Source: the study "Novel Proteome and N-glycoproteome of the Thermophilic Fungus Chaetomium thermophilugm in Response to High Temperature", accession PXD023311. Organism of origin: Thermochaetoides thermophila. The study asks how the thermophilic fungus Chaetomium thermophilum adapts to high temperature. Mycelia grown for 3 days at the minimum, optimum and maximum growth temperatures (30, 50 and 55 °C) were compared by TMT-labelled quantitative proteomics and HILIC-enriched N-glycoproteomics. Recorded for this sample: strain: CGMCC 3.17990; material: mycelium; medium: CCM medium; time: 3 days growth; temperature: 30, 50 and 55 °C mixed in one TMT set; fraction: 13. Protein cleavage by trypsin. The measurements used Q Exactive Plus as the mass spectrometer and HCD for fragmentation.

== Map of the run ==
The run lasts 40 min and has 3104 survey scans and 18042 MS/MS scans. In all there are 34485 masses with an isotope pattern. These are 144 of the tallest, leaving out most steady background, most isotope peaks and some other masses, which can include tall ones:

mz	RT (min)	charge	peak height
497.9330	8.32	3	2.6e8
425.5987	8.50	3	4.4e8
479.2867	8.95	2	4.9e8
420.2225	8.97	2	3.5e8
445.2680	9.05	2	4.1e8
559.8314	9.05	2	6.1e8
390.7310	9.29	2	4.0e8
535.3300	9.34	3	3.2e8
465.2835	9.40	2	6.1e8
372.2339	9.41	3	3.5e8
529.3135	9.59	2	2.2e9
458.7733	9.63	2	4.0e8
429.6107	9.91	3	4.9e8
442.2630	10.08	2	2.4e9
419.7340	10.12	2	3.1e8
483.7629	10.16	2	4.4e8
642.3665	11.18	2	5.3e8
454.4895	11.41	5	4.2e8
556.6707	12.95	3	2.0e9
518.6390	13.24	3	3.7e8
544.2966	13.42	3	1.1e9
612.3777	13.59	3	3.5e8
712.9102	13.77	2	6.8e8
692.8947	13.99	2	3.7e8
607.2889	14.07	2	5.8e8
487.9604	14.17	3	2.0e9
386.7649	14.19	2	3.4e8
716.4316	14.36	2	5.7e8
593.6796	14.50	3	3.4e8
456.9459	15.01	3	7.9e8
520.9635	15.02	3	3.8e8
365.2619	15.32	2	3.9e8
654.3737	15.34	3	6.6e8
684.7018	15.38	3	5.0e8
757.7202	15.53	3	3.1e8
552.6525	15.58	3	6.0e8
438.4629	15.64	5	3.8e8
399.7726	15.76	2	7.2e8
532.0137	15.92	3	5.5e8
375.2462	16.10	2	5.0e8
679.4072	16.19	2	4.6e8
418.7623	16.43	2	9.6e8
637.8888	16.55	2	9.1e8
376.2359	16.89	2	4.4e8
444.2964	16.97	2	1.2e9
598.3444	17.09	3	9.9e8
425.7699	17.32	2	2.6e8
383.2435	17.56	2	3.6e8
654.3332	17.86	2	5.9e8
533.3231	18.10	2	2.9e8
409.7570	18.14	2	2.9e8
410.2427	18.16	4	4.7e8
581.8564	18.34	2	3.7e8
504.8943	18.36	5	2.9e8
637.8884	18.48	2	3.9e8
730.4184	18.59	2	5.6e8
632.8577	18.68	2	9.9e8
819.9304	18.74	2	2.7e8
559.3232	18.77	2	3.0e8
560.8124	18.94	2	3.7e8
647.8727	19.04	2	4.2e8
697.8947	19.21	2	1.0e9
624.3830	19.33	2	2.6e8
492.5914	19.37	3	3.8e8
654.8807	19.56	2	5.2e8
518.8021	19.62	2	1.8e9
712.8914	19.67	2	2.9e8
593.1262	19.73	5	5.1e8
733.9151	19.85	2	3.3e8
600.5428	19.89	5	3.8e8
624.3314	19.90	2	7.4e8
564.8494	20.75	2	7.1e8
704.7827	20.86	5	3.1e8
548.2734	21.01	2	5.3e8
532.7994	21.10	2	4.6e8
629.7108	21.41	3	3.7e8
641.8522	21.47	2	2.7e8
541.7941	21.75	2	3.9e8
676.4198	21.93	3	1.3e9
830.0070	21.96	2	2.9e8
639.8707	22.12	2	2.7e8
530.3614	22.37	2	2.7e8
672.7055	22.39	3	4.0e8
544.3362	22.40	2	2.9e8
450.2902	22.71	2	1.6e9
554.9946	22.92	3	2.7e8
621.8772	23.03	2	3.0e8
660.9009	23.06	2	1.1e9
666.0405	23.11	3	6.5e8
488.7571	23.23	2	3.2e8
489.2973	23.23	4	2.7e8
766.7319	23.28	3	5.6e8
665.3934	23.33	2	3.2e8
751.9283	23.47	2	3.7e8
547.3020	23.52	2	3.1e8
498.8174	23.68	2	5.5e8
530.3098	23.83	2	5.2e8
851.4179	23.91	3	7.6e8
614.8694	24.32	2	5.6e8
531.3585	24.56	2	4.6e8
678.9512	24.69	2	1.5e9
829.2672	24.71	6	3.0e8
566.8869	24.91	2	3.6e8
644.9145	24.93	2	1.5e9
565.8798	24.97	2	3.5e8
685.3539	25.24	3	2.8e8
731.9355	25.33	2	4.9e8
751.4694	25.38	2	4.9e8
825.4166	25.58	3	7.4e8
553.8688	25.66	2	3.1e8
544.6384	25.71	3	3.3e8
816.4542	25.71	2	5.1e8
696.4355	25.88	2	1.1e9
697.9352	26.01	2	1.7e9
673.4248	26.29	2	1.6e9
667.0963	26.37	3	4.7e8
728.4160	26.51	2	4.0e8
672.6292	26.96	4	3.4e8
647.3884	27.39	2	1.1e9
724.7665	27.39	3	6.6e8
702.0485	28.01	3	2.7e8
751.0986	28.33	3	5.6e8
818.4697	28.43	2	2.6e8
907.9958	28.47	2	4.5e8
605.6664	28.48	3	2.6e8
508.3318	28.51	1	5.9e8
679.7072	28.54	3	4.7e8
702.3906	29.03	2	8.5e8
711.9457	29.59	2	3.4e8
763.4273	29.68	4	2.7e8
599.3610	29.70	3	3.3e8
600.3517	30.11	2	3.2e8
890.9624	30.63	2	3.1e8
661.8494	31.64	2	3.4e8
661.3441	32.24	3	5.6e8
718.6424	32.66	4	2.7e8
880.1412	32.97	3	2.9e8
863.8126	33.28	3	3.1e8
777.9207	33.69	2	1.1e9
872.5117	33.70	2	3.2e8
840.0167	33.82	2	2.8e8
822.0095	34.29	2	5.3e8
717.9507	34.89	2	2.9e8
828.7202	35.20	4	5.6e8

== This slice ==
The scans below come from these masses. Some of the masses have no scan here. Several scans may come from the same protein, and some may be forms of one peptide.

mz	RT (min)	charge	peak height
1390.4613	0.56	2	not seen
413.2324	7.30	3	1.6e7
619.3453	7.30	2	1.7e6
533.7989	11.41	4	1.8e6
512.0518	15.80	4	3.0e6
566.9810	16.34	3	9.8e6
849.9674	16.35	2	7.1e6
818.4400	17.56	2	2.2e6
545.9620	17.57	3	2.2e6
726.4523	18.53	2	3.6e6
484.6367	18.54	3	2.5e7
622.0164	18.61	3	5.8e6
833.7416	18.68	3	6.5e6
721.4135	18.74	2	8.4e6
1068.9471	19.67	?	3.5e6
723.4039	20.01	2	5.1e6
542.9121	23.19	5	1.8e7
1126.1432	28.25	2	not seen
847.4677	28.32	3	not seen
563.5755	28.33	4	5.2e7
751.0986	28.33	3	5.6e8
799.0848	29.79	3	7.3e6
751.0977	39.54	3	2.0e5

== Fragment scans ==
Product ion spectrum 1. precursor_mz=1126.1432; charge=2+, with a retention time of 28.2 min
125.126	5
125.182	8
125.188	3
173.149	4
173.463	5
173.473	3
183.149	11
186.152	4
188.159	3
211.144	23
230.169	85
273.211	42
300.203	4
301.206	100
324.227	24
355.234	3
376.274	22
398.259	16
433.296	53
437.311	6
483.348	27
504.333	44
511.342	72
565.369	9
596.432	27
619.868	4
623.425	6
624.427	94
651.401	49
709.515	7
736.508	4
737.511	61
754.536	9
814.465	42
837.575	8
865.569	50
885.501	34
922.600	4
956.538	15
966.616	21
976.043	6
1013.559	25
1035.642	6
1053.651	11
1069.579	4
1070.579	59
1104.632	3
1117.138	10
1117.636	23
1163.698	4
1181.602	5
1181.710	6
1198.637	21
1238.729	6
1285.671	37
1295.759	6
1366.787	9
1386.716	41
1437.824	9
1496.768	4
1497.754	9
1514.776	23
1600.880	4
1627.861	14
Fragment matches: y1+ 376.274, y2+ 433.296, y3+ 504.333, y4+ 651.401, y5+ 814.465, y6+ 885.501, y7+ 956.538, y8+ 1013.559, y9+ 1070.579, y10+ 1198.637, y11+ 1285.671, y12+ 1386.716, y13+ 1514.776, y14+ 1627.861, y17++ 976.043, b1+ 301.206, b2+ 398.259, b3+ 511.342, b4+ 624.427, b5+ 737.511, b6+ 865.569, b7+ 966.616, b8+ 1053.651, b9+ 1181.710, b10+ 1238.729, b11+ 1295.759, b12+ 1366.787, b13+ 1437.824, b14+ 1600.880, y10-NH3+ 1181.602, y13-H2O+ 1496.768, y13-NH3+ 1497.754, b8-H2O+ 1035.642, b9-H2O+ 1163.698, a1+ 273.211, a3+ 483.348, a4+ 596.432, a5+ 709.515, a6+ 837.575, precursor-H2O++ 1117.138, precursor-NH3++ 1117.636, internal PI-CO 183.149, internal PI 211.144, internal PII 324.227, internal ILQ 355.234, internal PIIL 437.311, internal PIILQ 565.369, tag ion 230.169
Best candidate: (tmt)-APIILQTSQGGAAYFAGK(tmt)
Certainty: firm, 99%
Next best: -

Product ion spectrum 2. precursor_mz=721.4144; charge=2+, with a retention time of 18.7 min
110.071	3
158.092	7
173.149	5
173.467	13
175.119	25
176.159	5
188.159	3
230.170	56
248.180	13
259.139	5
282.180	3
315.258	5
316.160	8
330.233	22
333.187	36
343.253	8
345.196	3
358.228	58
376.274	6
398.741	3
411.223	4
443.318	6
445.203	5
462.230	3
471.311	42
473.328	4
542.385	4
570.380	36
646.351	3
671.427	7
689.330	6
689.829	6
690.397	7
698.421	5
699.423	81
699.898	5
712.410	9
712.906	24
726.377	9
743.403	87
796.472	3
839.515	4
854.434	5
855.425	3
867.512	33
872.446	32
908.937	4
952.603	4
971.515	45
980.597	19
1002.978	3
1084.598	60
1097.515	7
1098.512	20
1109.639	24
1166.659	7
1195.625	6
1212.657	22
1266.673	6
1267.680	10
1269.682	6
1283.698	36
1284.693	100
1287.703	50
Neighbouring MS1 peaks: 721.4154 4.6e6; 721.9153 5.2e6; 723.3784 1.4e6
Fragment matches: y1+ 175.119, y3+ 333.187, y4+ 462.230, y6+ 646.351, y7+ 743.403, y8+ 872.446, y9+ 971.515, y10+ 1084.598, b1+ 358.228, b2+ 471.311, b3+ 570.380, b4+ 699.423, b5+ 796.472, b6+ 867.512, b7+ 980.597, b8+ 1109.639, b9+ 1166.659, y1-NH3+ 158.092, y2-NH3+ 259.139, y3-NH3+ 316.160, y4-NH3+ 445.203, y7-NH3+ 726.377, y8-H2O+ 854.434, y8-NH3+ 855.425, a1+ 330.233, a2+ 443.318, a3+ 542.385, a4+ 671.427, a6+ 839.515, a7+ 952.603, precursor-H2O++ 712.410, precursor-NH3++ 712.906, internal PAL 282.180, internal EPAL 411.223, tag ion 230.170
Best candidate: (tmt)-QLVEPALEGTR
Certainty: firm, 99%
Next best: -

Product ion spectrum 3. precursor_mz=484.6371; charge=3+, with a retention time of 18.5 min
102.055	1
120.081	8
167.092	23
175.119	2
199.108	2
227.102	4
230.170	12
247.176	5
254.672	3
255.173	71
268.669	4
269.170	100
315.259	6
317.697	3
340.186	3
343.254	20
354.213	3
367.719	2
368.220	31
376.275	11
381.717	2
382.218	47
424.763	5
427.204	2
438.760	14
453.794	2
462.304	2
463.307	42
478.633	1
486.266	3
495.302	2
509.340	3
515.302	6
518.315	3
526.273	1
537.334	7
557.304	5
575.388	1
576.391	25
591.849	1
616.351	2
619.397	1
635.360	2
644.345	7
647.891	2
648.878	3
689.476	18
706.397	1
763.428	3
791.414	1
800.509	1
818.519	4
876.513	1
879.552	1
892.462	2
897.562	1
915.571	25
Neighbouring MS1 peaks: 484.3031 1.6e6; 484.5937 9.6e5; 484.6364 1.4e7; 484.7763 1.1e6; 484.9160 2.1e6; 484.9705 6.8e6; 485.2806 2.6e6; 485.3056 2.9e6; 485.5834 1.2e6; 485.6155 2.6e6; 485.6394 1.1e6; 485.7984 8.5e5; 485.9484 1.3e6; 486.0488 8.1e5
Fragment matches: y1+ 376.275, y2+ 463.307, y3+ 576.391, y4+ 689.476, y5+ 818.519, y6+ 915.571, b1+ 343.254, b2+ 537.334, b2++ 269.170, b3++ 317.697, b4+ 763.428, b4++ 382.218, b5+ 876.513, b5++ 438.760, b6++ 495.302, y5-H2O+ 800.509, y6-H2O+ 897.562, a1+ 315.259, a2+ 509.340, precursor-H2O+++ 478.633, internal PE-CO 199.108, internal PE 227.102, internal PEL 340.186, Imm-E 102.055, tag ion 230.170
Best candidate: (tmt)-LH(cam)PELLSK(tmt)
Certainty: good, 90%
Next best: -

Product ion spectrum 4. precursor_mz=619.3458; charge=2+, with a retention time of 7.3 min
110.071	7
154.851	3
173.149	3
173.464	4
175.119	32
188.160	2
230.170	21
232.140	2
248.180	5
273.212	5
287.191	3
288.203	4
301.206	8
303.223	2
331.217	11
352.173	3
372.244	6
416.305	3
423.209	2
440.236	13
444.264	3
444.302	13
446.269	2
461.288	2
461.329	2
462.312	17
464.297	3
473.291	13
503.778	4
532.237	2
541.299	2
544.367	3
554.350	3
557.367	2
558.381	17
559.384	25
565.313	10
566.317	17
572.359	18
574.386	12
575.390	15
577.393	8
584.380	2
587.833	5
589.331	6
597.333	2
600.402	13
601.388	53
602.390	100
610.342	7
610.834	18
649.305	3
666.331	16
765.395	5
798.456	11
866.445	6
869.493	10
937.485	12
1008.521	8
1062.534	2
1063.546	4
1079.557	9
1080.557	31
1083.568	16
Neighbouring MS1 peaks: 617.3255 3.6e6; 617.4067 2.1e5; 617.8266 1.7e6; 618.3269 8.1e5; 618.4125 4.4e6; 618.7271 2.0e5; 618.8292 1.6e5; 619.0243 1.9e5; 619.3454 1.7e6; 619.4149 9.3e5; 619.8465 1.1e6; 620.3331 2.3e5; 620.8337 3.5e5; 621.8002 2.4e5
Fragment matches: y1+ 175.119, y2+ 232.140, y4+ 440.236, y6+ 666.331, y7+ 765.395, y8+ 866.445, y9+ 937.485, b1+ 301.206, b2+ 372.244, b3+ 473.291, b4+ 572.359, b6+ 798.456, b7+ 869.493, b8++ 503.778, y3-NH3+ 352.173, y4-NH3+ 423.209, y6-NH3+ 649.305, b4-H2O+ 554.350, a1+ 273.212, a4+ 544.367, precursor-H2O++ 610.342, precursor-NH3++ 610.834, Imm-H 110.071, tag ion 230.170
Best candidate: (tmt)-AATVPEAHGR
Certainty: firm, 99%
Next best: -

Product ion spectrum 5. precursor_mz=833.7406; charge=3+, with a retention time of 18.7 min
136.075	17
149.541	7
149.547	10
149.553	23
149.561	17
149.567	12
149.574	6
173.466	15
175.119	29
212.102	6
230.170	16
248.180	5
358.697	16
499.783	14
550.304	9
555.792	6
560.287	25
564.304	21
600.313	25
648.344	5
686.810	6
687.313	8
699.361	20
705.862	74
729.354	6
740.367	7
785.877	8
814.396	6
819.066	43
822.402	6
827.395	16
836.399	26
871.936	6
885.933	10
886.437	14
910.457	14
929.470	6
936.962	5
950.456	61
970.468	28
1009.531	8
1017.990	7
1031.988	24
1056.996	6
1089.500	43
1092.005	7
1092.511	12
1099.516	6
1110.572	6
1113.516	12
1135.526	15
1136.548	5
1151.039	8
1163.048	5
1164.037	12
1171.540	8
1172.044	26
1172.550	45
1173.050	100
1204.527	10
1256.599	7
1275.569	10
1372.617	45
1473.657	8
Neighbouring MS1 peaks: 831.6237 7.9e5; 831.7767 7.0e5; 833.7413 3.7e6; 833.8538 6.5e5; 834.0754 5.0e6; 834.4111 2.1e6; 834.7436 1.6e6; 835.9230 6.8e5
Fragment matches: y1+ 175.119, y4+ 600.313, y5+ 729.354, y7+ 929.470, y8+ 1089.500, y9+ 1204.527, y10+ 1275.569, y11+ 1372.617, y11++ 686.810, y12+ 1473.657, y16++ 970.468, y19++ 1092.005, b4+ 560.287, b5++ 358.697, b9++ 564.304, b11++ 648.344, b12++ 705.862, b13++ 785.877, b14++ 836.399, b15++ 885.933, b16++ 950.456, b17++ 1031.988, b18++ 1113.516, b19++ 1163.048, b5-NH3+ 699.361, b7-NH3+ 910.457, b8-NH3+ 1009.531, b9-NH3+ 1110.572, b9-NH3++ 555.792, b14-H2O++ 827.395, internal PN 212.102, Imm-Y 136.075, tag ion 230.170, y11++ iso1 687.313, b15++ iso1 886.437, y19++ iso1 1092.511
Best candidate: (tmt)-SAGDRPNVTPADC(cam)TVEYYVR
Certainty: firm, 99%
Next best: -

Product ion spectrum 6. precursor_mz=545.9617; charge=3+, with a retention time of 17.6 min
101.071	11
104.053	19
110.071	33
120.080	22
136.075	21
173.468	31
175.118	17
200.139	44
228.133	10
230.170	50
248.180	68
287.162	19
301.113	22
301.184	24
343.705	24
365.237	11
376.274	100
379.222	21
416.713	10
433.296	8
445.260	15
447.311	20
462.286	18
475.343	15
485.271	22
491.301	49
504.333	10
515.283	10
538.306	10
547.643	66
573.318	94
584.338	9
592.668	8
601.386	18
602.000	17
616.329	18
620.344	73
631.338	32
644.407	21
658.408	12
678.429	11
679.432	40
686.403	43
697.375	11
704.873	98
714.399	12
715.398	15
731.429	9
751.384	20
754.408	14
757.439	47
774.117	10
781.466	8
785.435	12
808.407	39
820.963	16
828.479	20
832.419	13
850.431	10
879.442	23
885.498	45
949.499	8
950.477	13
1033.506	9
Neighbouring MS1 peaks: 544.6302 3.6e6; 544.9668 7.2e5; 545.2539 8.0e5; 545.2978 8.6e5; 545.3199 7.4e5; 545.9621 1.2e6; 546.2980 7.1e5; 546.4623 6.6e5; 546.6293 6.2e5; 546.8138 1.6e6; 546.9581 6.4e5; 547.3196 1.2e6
Fragment matches: y1+ 376.274, y2+ 491.301, y3+ 620.344, y4+ 751.384, y5+ 808.407, y6+ 879.442, y7+ 950.477, b2+ 445.260, b3+ 573.318, b4+ 686.403, b5+ 757.439, b6+ 828.479, b7+ 885.498, a4+ 658.408, Imm-Q 101.071, Imm-M 104.053, tag ion 230.170
Best candidate: (tmt)-TNQLAAGMEDK(tmt)
Certainty: firm, 99%
Next best: -

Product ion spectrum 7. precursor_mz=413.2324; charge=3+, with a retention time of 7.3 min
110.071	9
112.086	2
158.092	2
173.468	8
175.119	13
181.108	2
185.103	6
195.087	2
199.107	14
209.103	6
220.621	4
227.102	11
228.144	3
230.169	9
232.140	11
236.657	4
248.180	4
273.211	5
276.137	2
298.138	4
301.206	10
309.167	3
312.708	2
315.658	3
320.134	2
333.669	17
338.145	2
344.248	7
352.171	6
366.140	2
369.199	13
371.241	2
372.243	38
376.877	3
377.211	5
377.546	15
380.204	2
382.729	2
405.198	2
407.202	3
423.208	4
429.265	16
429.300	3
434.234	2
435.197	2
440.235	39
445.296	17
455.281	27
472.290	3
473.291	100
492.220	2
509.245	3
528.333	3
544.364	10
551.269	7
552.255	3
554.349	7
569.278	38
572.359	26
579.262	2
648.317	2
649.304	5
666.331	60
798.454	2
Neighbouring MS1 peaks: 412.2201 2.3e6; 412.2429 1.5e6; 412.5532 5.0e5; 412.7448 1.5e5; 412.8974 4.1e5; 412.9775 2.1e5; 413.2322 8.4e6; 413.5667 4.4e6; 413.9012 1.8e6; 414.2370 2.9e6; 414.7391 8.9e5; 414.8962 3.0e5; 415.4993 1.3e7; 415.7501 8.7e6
The same neutral mass as scan 4, at another charge and at about the same time. Shared peaks include scan 4's b2+, b3+, b4+, b6+, y1+, y2+, y4+ and y6+.
Fragment matches: y1+ 175.119, y2+ 232.140, y3+ 369.199, y3++ 185.103, y4+ 440.235, y4++ 220.621, y5+ 569.278, y6+ 666.331, y6++ 333.669, b1+ 301.206, b2+ 372.243, b3+ 473.291, b4+ 572.359, b6+ 798.454, y1-NH3+ 158.092, y3-NH3+ 352.171, y4-NH3+ 423.208, y5-H2O+ 551.269, y5-NH3+ 552.255, y5-H2O++ 276.137, y6-H2O+ 648.317, y6-NH3+ 649.304, b3-H2O+ 455.281, b4-H2O+ 554.349, a1+ 273.211, a2+ 344.248, a3+ 445.296, a4+ 544.364, internal AH-CO 181.108, internal HG 195.087, internal PE-CO 199.107, internal AH 209.103, internal PE 227.102, internal PEA 298.138, internal EAH-H2O 320.134, internal EAH 338.145, internal PEAH 435.197, internal PEAHG 492.220, Imm-H 110.071, Imm-R-NH3 112.086, tag ion 230.169
Best candidate: (tmt)-AATVPEAHGR
Certainty: firm, 99%
Next best: -

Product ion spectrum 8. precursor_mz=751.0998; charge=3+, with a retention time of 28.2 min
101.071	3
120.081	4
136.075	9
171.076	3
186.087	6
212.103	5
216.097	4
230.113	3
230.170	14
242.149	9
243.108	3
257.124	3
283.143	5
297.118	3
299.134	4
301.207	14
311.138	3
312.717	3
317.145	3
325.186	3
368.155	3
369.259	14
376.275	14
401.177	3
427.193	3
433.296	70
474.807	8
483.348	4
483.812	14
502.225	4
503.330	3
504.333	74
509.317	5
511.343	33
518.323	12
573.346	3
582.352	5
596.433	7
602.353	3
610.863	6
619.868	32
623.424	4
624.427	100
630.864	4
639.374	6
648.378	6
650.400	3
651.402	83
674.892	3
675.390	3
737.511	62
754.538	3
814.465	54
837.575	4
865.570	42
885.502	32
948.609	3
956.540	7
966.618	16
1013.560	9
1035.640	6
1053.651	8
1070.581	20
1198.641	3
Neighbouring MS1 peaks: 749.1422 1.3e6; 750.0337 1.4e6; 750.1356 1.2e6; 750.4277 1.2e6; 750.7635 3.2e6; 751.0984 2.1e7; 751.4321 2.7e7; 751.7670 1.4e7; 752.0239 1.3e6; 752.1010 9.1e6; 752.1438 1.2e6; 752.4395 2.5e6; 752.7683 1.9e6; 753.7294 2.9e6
The same neutral mass as scan 1, in a different charge state and at about the same time. Recurring here: that scan's y3+, y4+, y5+, y6+, y7+, y8+, y9+ and y10+.
Fragment matches: y1+ 376.275, y2+ 433.296, y3+ 504.333, y4+ 651.402, y5+ 814.465, y6+ 885.502, y7+ 956.540, y8+ 1013.560, y9+ 1070.581, y10+ 1198.641, b1+ 301.207, b3+ 511.343, b4+ 624.427, b5+ 737.511, b6+ 865.570, b7+ 966.618, b8+ 1053.651, b7-H2O+ 948.609, b8-H2O+ 1035.640, a3+ 483.348, a4+ 596.433, a6+ 837.575, internal QG 186.087, internal QT-H2O 212.103, internal SQ 216.097, internal QT 230.113, internal LQ 242.149, internal QGG 243.108, internal GGAA 257.124, internal YF-CO 283.143, internal QTS-H2O 299.134, internal YF 311.138, internal QTS 317.145, Imm-Q 101.071, Imm-F 120.081, Imm-Y 136.075, tag ion 230.170
Best candidate: (tmt)-APIILQTSQGGAAYFAGK(tmt)
Certainty: firm, 99%
Next best: -

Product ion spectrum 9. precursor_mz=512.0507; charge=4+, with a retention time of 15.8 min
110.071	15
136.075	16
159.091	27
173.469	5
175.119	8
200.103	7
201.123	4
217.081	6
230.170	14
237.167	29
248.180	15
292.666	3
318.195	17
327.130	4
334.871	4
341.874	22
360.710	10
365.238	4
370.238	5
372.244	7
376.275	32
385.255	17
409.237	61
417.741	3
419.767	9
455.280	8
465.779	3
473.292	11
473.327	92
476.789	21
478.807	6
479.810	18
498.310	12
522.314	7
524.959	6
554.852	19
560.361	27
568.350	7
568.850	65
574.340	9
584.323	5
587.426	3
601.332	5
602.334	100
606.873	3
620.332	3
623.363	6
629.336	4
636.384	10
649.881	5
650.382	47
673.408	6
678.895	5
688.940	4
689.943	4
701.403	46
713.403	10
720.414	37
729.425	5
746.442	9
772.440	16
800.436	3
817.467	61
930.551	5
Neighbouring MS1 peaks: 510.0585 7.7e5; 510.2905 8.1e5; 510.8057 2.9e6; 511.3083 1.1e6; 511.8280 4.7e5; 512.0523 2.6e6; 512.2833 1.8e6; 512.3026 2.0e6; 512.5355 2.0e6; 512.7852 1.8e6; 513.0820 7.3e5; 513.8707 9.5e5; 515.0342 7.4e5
Fragment matches: y1+ 376.275, y2+ 473.327, y2++ 237.167, y3+ 560.361, y4+ 746.442, b1+ 587.426, b3++ 419.767, b4++ 476.789, b4+++ 318.195, b5+++ 341.874, b6++ 568.850, b7++ 650.382, b9+++ 524.959, Imm-H 110.071, Imm-Y 136.075, Imm-W 159.091, tag ion 230.170
Best candidate: (tmt)-K(tmt)NHNAIYWSPK(tmt)
Certainty: firm, 99%
Next best: -
Likely interfering peptide: (tmt)-AATEVAQTDLPPTHPIR (4+, m/z 512.28): y1+ 175.119, b2+ 372.244, y3+ 385.255, b3+ 473.292, y4+ 522.314, b4+ 602.334, y5+ 623.363, b5+ 701.403, y6+ 720.414, b6+ 772.440, y7+ 817.467, y8+ 930.551

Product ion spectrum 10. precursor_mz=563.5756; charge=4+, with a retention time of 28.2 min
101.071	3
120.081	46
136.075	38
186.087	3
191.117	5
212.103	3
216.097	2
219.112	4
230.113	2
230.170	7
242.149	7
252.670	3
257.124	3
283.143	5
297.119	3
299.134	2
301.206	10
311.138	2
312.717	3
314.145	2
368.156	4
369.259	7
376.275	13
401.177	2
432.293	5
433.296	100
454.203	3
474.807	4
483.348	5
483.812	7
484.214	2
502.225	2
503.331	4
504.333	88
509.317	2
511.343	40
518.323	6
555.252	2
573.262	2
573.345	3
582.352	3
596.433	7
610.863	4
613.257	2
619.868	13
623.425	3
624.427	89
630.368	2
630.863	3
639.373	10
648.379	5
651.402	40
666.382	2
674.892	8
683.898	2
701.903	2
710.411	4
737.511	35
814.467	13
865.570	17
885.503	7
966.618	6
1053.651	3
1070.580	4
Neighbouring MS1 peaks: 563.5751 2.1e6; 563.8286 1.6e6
The same neutral mass as scan 1, at another charge and at about the same time. The peaks in common include that scan's b8+, y1+, y2+, y3+, y4+, y5+, y6+ and y9+.
Fragment matches: y1+ 376.275, y2+ 433.296, y3+ 504.333, y3++ 252.670, y4+ 651.402, y5+ 814.467, y6+ 885.503, y9+ 1070.580, b1+ 301.206, b3+ 511.343, b4+ 624.427, b5+ 737.511, b6+ 865.570, b7+ 966.618, b8+ 1053.651, a3+ 483.348, a4+ 596.433, internal QG 186.087, internal FA-CO 191.117, internal QT-H2O 212.103, internal SQ 216.097, internal FA 219.112, internal QT 230.113, internal LQ 242.149, internal GGAA 257.124, internal YF-CO 283.143, internal YF 311.138, internal QGGA 314.145, Imm-Q 101.071, Imm-F 120.081, Imm-Y 136.075, tag ion 230.170
Best candidate: (tmt)-APIILQTSQGGAAYFAGK(tmt)
Certainty: firm, 99%
Next best: -

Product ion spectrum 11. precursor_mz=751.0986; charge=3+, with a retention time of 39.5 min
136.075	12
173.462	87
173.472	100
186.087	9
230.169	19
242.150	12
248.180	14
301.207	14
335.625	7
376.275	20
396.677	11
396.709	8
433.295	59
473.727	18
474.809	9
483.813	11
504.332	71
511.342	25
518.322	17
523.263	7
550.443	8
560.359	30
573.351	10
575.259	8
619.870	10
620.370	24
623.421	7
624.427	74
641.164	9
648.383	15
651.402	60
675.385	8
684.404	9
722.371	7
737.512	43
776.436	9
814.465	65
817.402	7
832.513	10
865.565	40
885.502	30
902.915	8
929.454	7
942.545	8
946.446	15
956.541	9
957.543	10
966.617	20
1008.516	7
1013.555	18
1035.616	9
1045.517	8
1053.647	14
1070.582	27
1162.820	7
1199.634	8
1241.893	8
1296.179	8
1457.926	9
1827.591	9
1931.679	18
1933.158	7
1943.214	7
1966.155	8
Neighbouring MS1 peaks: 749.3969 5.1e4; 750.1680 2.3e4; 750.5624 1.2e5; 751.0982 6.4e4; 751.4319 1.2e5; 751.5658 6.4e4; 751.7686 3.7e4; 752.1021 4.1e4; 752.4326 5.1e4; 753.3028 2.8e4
Same neutral mass as scan 10, at another charge, but 11 min later. Shared peaks include that scan's b8+, y1+, y2+, y3+, y4+, y5+, y6+ and y9+.
Fragment matches: y1+ 376.275, y2+ 433.295, y3+ 504.332, y4+ 651.402, y5+ 814.465, y6+ 885.502, y7+ 956.541, y8+ 1013.555, y9+ 1070.582, b1+ 301.207, b3+ 511.342, b4+ 624.427, b5+ 737.512, b6+ 865.565, b7+ 966.617, b8+ 1053.647, internal QG 186.087, internal LQ 242.150, Imm-Y 136.075, tag ion 230.169, y7+ iso1 957.543
Best candidate: (tmt)-APIILQTSQGGAAYFAGK(tmt)
Certainty: firm, 99%
Next best: -

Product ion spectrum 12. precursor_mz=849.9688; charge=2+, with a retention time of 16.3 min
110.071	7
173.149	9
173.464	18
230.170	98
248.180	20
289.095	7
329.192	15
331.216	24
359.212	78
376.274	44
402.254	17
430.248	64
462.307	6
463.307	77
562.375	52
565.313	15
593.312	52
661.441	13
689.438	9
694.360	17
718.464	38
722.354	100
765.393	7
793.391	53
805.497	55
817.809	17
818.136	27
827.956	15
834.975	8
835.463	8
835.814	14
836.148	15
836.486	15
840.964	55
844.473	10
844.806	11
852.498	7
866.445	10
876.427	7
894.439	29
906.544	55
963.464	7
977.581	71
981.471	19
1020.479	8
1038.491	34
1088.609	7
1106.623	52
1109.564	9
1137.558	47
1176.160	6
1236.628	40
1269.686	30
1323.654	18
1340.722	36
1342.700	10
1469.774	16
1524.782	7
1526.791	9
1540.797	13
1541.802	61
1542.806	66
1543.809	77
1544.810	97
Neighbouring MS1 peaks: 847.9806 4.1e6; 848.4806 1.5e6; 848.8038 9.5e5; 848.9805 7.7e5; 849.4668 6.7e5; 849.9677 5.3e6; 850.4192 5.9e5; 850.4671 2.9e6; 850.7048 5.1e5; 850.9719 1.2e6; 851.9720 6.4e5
Fragment matches: y1+ 376.274, y2+ 463.307, y3+ 562.375, y4+ 661.441, y5+ 718.464, y6+ 805.497, y7+ 906.544, y8+ 977.581, y9+ 1106.623, y10+ 1269.686, y11+ 1340.722, b1+ 359.212, b2+ 430.248, b3+ 593.312, b4+ 722.354, b5+ 793.391, b6+ 894.439, b7+ 981.471, b8+ 1038.491, b9+ 1137.558, b10+ 1236.628, b11+ 1323.654, y9-H2O+ 1088.609, b6-H2O+ 876.427, b7-H2O+ 963.464, b8-H2O+ 1020.479, a1+ 331.216, a2+ 402.254, a3+ 565.313, a4+ 694.360, a5+ 765.393, a6+ 866.445, a9+ 1109.564, precursor-H2O++ 840.964, tag ion 230.170
Best candidate: (tmt)-EAYEATSGVVSK(tmt)
Certainty: firm, 99%
Next best: -

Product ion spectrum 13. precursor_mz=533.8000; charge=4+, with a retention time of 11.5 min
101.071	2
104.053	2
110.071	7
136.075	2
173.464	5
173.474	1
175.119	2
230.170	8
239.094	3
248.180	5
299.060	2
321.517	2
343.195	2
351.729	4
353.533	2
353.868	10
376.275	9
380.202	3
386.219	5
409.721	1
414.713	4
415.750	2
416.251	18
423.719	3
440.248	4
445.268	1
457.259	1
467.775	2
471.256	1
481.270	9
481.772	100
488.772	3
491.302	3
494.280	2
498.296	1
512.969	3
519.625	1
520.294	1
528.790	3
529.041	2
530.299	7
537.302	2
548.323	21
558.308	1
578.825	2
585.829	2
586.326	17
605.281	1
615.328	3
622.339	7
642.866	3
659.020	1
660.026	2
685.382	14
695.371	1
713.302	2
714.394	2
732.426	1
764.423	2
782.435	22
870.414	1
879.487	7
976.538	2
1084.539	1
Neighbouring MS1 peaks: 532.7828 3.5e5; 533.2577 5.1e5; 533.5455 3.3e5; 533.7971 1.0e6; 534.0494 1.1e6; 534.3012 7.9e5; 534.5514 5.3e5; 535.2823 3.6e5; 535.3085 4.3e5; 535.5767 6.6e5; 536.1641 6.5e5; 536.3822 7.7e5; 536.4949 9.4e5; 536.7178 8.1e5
Fragment matches: y1+ 376.275, y2+ 491.302, y3+ 548.323, y4+ 685.382, y4++ 343.195, y5+ 782.435, y6+ 879.487, y6++ 440.248, y7+ 976.538, y7++ 488.772, y8++ 537.302, y9++ 585.829, b2++ 351.729, b3++ 416.251, b4++ 481.772, b5++ 530.299, b6++ 578.825, y5-H2O+ 764.423, y8-NH3++ 528.790, Imm-M 104.053, Imm-H 110.071, tag ion 230.170
Best candidate: (tmt)-K(tmt)DEMPPPPPHGDK(tmt)
Certainty: firm, 99%
Next best: -

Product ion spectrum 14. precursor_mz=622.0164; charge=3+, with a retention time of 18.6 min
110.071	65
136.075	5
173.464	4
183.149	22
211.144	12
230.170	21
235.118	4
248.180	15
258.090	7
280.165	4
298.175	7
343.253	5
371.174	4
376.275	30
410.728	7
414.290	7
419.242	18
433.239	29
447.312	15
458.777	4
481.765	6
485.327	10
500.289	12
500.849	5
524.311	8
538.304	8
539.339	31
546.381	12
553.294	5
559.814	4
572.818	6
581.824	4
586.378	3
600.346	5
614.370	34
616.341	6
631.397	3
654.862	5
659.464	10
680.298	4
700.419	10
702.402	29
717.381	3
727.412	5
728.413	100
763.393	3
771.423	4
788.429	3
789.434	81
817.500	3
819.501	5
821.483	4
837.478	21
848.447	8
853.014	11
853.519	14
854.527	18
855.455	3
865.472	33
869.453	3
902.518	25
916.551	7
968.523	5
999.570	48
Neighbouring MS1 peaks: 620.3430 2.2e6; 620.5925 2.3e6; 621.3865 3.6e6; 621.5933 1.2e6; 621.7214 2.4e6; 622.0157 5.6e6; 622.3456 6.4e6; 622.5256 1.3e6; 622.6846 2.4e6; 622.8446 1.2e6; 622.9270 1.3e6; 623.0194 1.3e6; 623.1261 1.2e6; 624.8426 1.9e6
Fragment matches: y1+ 376.275, y2+ 539.339, y3+ 702.402, y4+ 789.434, y5+ 902.518, y6+ 999.570, y6++ 500.289, b1+ 343.253, b2+ 414.290, b3+ 485.327, b4+ 614.370, b5+ 728.413, b6+ 865.472, b6++ 433.239, b7++ 481.765, b8++ 538.304, b9++ 581.824, y4-H2O+ 771.423, y7-H2O++ 559.814, b6-NH3+ 848.447, b9-H2O++ 572.818, a4+ 586.378, a5+ 700.419, a6+ 837.478, precursor-NH3+++ 616.341, internal PL-CO 183.149, internal PL 211.144, internal HP 235.118, internal PLS-H2O 280.165, internal PLS 298.175, Imm-H 110.071, Imm-Y 136.075, tag ion 230.170
Best candidate: (tmt)-LAAENHPLSYYK(tmt)
Certainty: firm, 99%
Next best: -

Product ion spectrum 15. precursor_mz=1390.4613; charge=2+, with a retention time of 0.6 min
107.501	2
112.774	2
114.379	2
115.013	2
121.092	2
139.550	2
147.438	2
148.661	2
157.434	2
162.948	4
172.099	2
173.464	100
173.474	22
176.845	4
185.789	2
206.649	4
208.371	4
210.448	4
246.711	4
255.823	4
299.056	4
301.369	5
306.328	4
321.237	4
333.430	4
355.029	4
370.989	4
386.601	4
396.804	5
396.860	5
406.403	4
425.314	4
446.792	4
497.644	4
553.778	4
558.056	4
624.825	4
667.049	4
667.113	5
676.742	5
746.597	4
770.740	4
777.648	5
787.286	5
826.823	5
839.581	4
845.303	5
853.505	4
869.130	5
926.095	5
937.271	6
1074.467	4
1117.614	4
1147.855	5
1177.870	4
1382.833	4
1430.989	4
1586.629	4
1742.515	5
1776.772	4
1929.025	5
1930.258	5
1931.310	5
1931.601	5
Fragment matches: no ion series assigned
Best candidate: unidentified

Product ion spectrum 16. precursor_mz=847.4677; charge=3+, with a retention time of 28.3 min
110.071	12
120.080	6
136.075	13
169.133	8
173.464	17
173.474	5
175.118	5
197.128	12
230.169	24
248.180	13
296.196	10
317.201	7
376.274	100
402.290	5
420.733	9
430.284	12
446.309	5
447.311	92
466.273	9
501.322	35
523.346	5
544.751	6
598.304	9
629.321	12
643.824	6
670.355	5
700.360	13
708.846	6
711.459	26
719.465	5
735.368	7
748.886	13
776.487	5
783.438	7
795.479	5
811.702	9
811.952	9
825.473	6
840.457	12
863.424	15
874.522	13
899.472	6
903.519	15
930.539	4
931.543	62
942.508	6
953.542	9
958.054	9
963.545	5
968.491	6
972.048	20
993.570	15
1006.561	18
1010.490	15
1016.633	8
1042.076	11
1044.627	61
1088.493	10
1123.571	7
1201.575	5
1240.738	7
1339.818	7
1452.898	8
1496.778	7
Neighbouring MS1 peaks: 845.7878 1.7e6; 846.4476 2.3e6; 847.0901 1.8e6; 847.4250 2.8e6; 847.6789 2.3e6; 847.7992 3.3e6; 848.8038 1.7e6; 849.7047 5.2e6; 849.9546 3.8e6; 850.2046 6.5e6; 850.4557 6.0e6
Fragment matches: y1+ 376.274, y2+ 447.311, y3+ 598.304, y4+ 735.368, y7+ 1088.493, y7++ 544.751, y8+ 1201.575, y10++ 700.360, y11+ 1496.778, y11++ 748.886, b1+ 317.201, b2+ 430.284, b3+ 501.322, b5+ 711.459, b6+ 874.522, b7+ 931.543, b8+ 1044.627, b10+ 1240.738, b11+ 1339.818, b12+ 1452.898, b13++ 795.479, b15++ 903.519, b16++ 972.048, a2+ 402.290, a8+ 1016.633, internal PV-CO 169.133, internal PV 197.128, internal PVV 296.196, Imm-H 110.071, Imm-Y 136.075, tag ion 230.169
Best candidate: (tmt)-SIAPLYGIPVVLHTDHC(triox)AK(tmt)
Certainty: good, 90%
Next best: -

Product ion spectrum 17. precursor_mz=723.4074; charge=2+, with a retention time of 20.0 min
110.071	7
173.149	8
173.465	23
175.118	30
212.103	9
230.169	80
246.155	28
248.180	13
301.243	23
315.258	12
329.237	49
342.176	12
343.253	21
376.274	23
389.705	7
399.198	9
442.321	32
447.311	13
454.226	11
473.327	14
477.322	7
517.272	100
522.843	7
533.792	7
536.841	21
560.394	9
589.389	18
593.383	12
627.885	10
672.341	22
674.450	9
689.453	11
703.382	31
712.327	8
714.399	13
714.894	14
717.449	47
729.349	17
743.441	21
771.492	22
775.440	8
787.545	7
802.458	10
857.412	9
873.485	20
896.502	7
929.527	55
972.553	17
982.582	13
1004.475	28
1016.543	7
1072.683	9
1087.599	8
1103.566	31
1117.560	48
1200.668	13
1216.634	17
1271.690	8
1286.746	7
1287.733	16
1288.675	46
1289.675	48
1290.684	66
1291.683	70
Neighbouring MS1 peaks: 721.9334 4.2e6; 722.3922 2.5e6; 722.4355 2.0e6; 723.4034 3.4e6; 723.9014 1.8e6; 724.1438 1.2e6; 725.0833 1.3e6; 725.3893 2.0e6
Fragment matches: y1+ 175.118, y2+ 246.155, y7+ 743.441, y10+ 1016.543, y11+ 1103.566, b1+ 343.253, b5+ 703.382, b6+ 802.458, b7+ 873.485, b8+ 972.553, b10+ 1200.668, b11+ 1271.690, a1+ 315.258, precursor-H2O++ 714.399, precursor-NH3++ 714.894, tag ion 230.169
Best candidate: (tmt)-ISSADVAVVEAR
Certainty: firm, 99%
Next best: -
Likely interfering peptide: (tmt)-VIFQPDTGPSR (2+, m/z 723.41): b2+ 442.321, y5+ 517.272, b3+ 589.389, b4+ 717.449, y7+ 729.349, y8+ 857.412, b6+ 929.527, y9+ 1004.475, b8+ 1087.599, y10+ 1117.560

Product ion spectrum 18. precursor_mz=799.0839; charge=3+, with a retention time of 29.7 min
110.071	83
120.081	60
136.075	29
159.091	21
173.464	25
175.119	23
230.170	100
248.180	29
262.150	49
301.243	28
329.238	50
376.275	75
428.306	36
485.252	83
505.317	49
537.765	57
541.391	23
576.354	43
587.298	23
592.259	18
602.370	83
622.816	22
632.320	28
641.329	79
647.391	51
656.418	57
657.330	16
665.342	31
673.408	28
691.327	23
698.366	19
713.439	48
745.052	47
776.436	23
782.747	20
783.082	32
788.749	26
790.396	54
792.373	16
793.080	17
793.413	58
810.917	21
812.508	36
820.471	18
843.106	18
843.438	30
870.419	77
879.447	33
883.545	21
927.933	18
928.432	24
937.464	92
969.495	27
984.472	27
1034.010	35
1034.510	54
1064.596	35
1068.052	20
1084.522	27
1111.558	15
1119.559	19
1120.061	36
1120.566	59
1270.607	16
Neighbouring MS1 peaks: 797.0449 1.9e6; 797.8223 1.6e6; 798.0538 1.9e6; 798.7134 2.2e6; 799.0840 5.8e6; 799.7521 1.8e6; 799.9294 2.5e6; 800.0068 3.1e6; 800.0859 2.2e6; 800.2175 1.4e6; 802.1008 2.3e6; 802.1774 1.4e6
Fragment matches: y1+ 376.275, y2+ 505.317, y3+ 602.370, y4+ 673.408, y5+ 820.471, y7+ 1064.596, b3+ 592.259, b4+ 691.327, b5+ 790.396, b6+ 937.464, b7++ 537.765, b8++ 587.298, b9++ 622.816, b10-H2O++ 657.330, precursor-H2O+++ 793.080, precursor-NH3+++ 793.413, Imm-H 110.071, Imm-F 120.081, tag ion 230.170
Best candidate: (tmt)-SC(cam)DVVFHVASPFFAPEK(tmt)
Certainty: firm, 99%
Next best: -

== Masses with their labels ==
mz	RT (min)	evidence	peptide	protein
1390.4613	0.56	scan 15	unassigned	-
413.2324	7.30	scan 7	(tmt)-AATVPEAHGR	NAD-dependent epimerase/dehydratase domain-containing protein (G0SBA6)
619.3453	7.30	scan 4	(tmt)-AATVPEAHGR	NAD-dependent epimerase/dehydratase domain-containing protein (G0SBA6)
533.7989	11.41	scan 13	(tmt)-K(tmt)DEMPPPPPHGDK(tmt)	Mitochondrial import inner membrane translocase subunit TIM44 (G0SC98)
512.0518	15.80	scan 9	(tmt)-K(tmt)NHNAIYWSPK(tmt)	PRT1
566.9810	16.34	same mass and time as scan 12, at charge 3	(tmt)-EAYEATSGVVSK(tmt)	Mitochondrial import inner membrane translocase subunit TIM44 (G0SC98)
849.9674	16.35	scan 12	(tmt)-EAYEATSGVVSK(tmt)	Mitochondrial import inner membrane translocase subunit TIM44 (G0SC98)
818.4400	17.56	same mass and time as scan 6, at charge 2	(tmt)-TNQLAAGMEDK(tmt)	Mitochondrial import inner membrane translocase subunit TIM44 (G0SC98)
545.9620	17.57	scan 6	(tmt)-TNQLAAGMEDK(tmt)	Mitochondrial import inner membrane translocase subunit TIM44 (G0SC98)
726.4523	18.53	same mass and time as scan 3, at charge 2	(tmt)-LH(cam)PELLSK(tmt)	Fructose-bisphosphate aldolase (G0SD09)
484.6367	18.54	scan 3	(tmt)-LH(cam)PELLSK(tmt)	Fructose-bisphosphate aldolase (G0SD09)
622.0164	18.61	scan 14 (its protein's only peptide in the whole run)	(tmt)-LAAENHPLSYYK(tmt)	PWWP domain-containing protein (G0S0B8) (rests on one peptide)
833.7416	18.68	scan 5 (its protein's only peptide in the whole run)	(tmt)-SAGDRPNVTPADC(cam)TVEYYVR	Peptidase M20 domain-containing protein 2 (G0SH44) (rests on one peptide)
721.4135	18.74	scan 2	(tmt)-QLVEPALEGTR	NAD-dependent epimerase/dehydratase domain-containing protein (G0SBA6)
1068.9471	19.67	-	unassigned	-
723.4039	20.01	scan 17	(tmt)-ISSADVAVVEAR	PRT1
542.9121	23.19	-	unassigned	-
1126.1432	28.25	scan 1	(tmt)-APIILQTSQGGAAYFAGK(tmt)	Fructose-bisphosphate aldolase (G0SD09)
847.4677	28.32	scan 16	(tmt)-SIAPLYGIPVVLHTDHC(triox)AK(tmt)	Fructose-bisphosphate aldolase (G0SD09)
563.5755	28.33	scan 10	(tmt)-APIILQTSQGGAAYFAGK(tmt)	Fructose-bisphosphate aldolase (G0SD09)
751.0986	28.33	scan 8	(tmt)-APIILQTSQGGAAYFAGK(tmt)	Fructose-bisphosphate aldolase (G0SD09)
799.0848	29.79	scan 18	(tmt)-SC(cam)DVVFHVASPFFAPEK(tmt)	NAD-dependent epimerase/dehydratase domain-containing protein (G0SBA6)
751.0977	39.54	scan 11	(tmt)-APIILQTSQGGAAYFAGK(tmt)	Fructose-bisphosphate aldolase (G0SD09)

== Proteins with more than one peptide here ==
- Scans 1, 3, 8, 10, 11 and 16: 3 peptides of Fructose-bisphosphate aldolase (CTHT_0050360, G0SD09, Chaetomium thermophilum). These scans cover residues 56-73, 98-116 and 219-226 of its 337 residues.
- Scans 2, 4, 7 and 18: 3 peptides of NAD-dependent epimerase/dehydratase domain-containing protein (CTHT_0049530, G0SBA6, Chaetomium thermophilum). These scans cover residues 87-103, 110-120 and 275-284 of its 377 residues.
- Scans 6, 12 and 13: 3 peptides of Mitochondrial import inner membrane translocase subunit TIM44 (CTHT_0056450, G0SC98, Chaetomium thermophilum). These scans cover residues 127-139, 184-195 and 474-484 of its 522 residues.
- Scans 9 and 17: 2 peptides of Eukaryotic translation initiation factor 3 subunit B (PRT1, G0RXS6, Chaetomium thermophilum). These scans cover residues 522-532 and 667-678 of its 746 residues.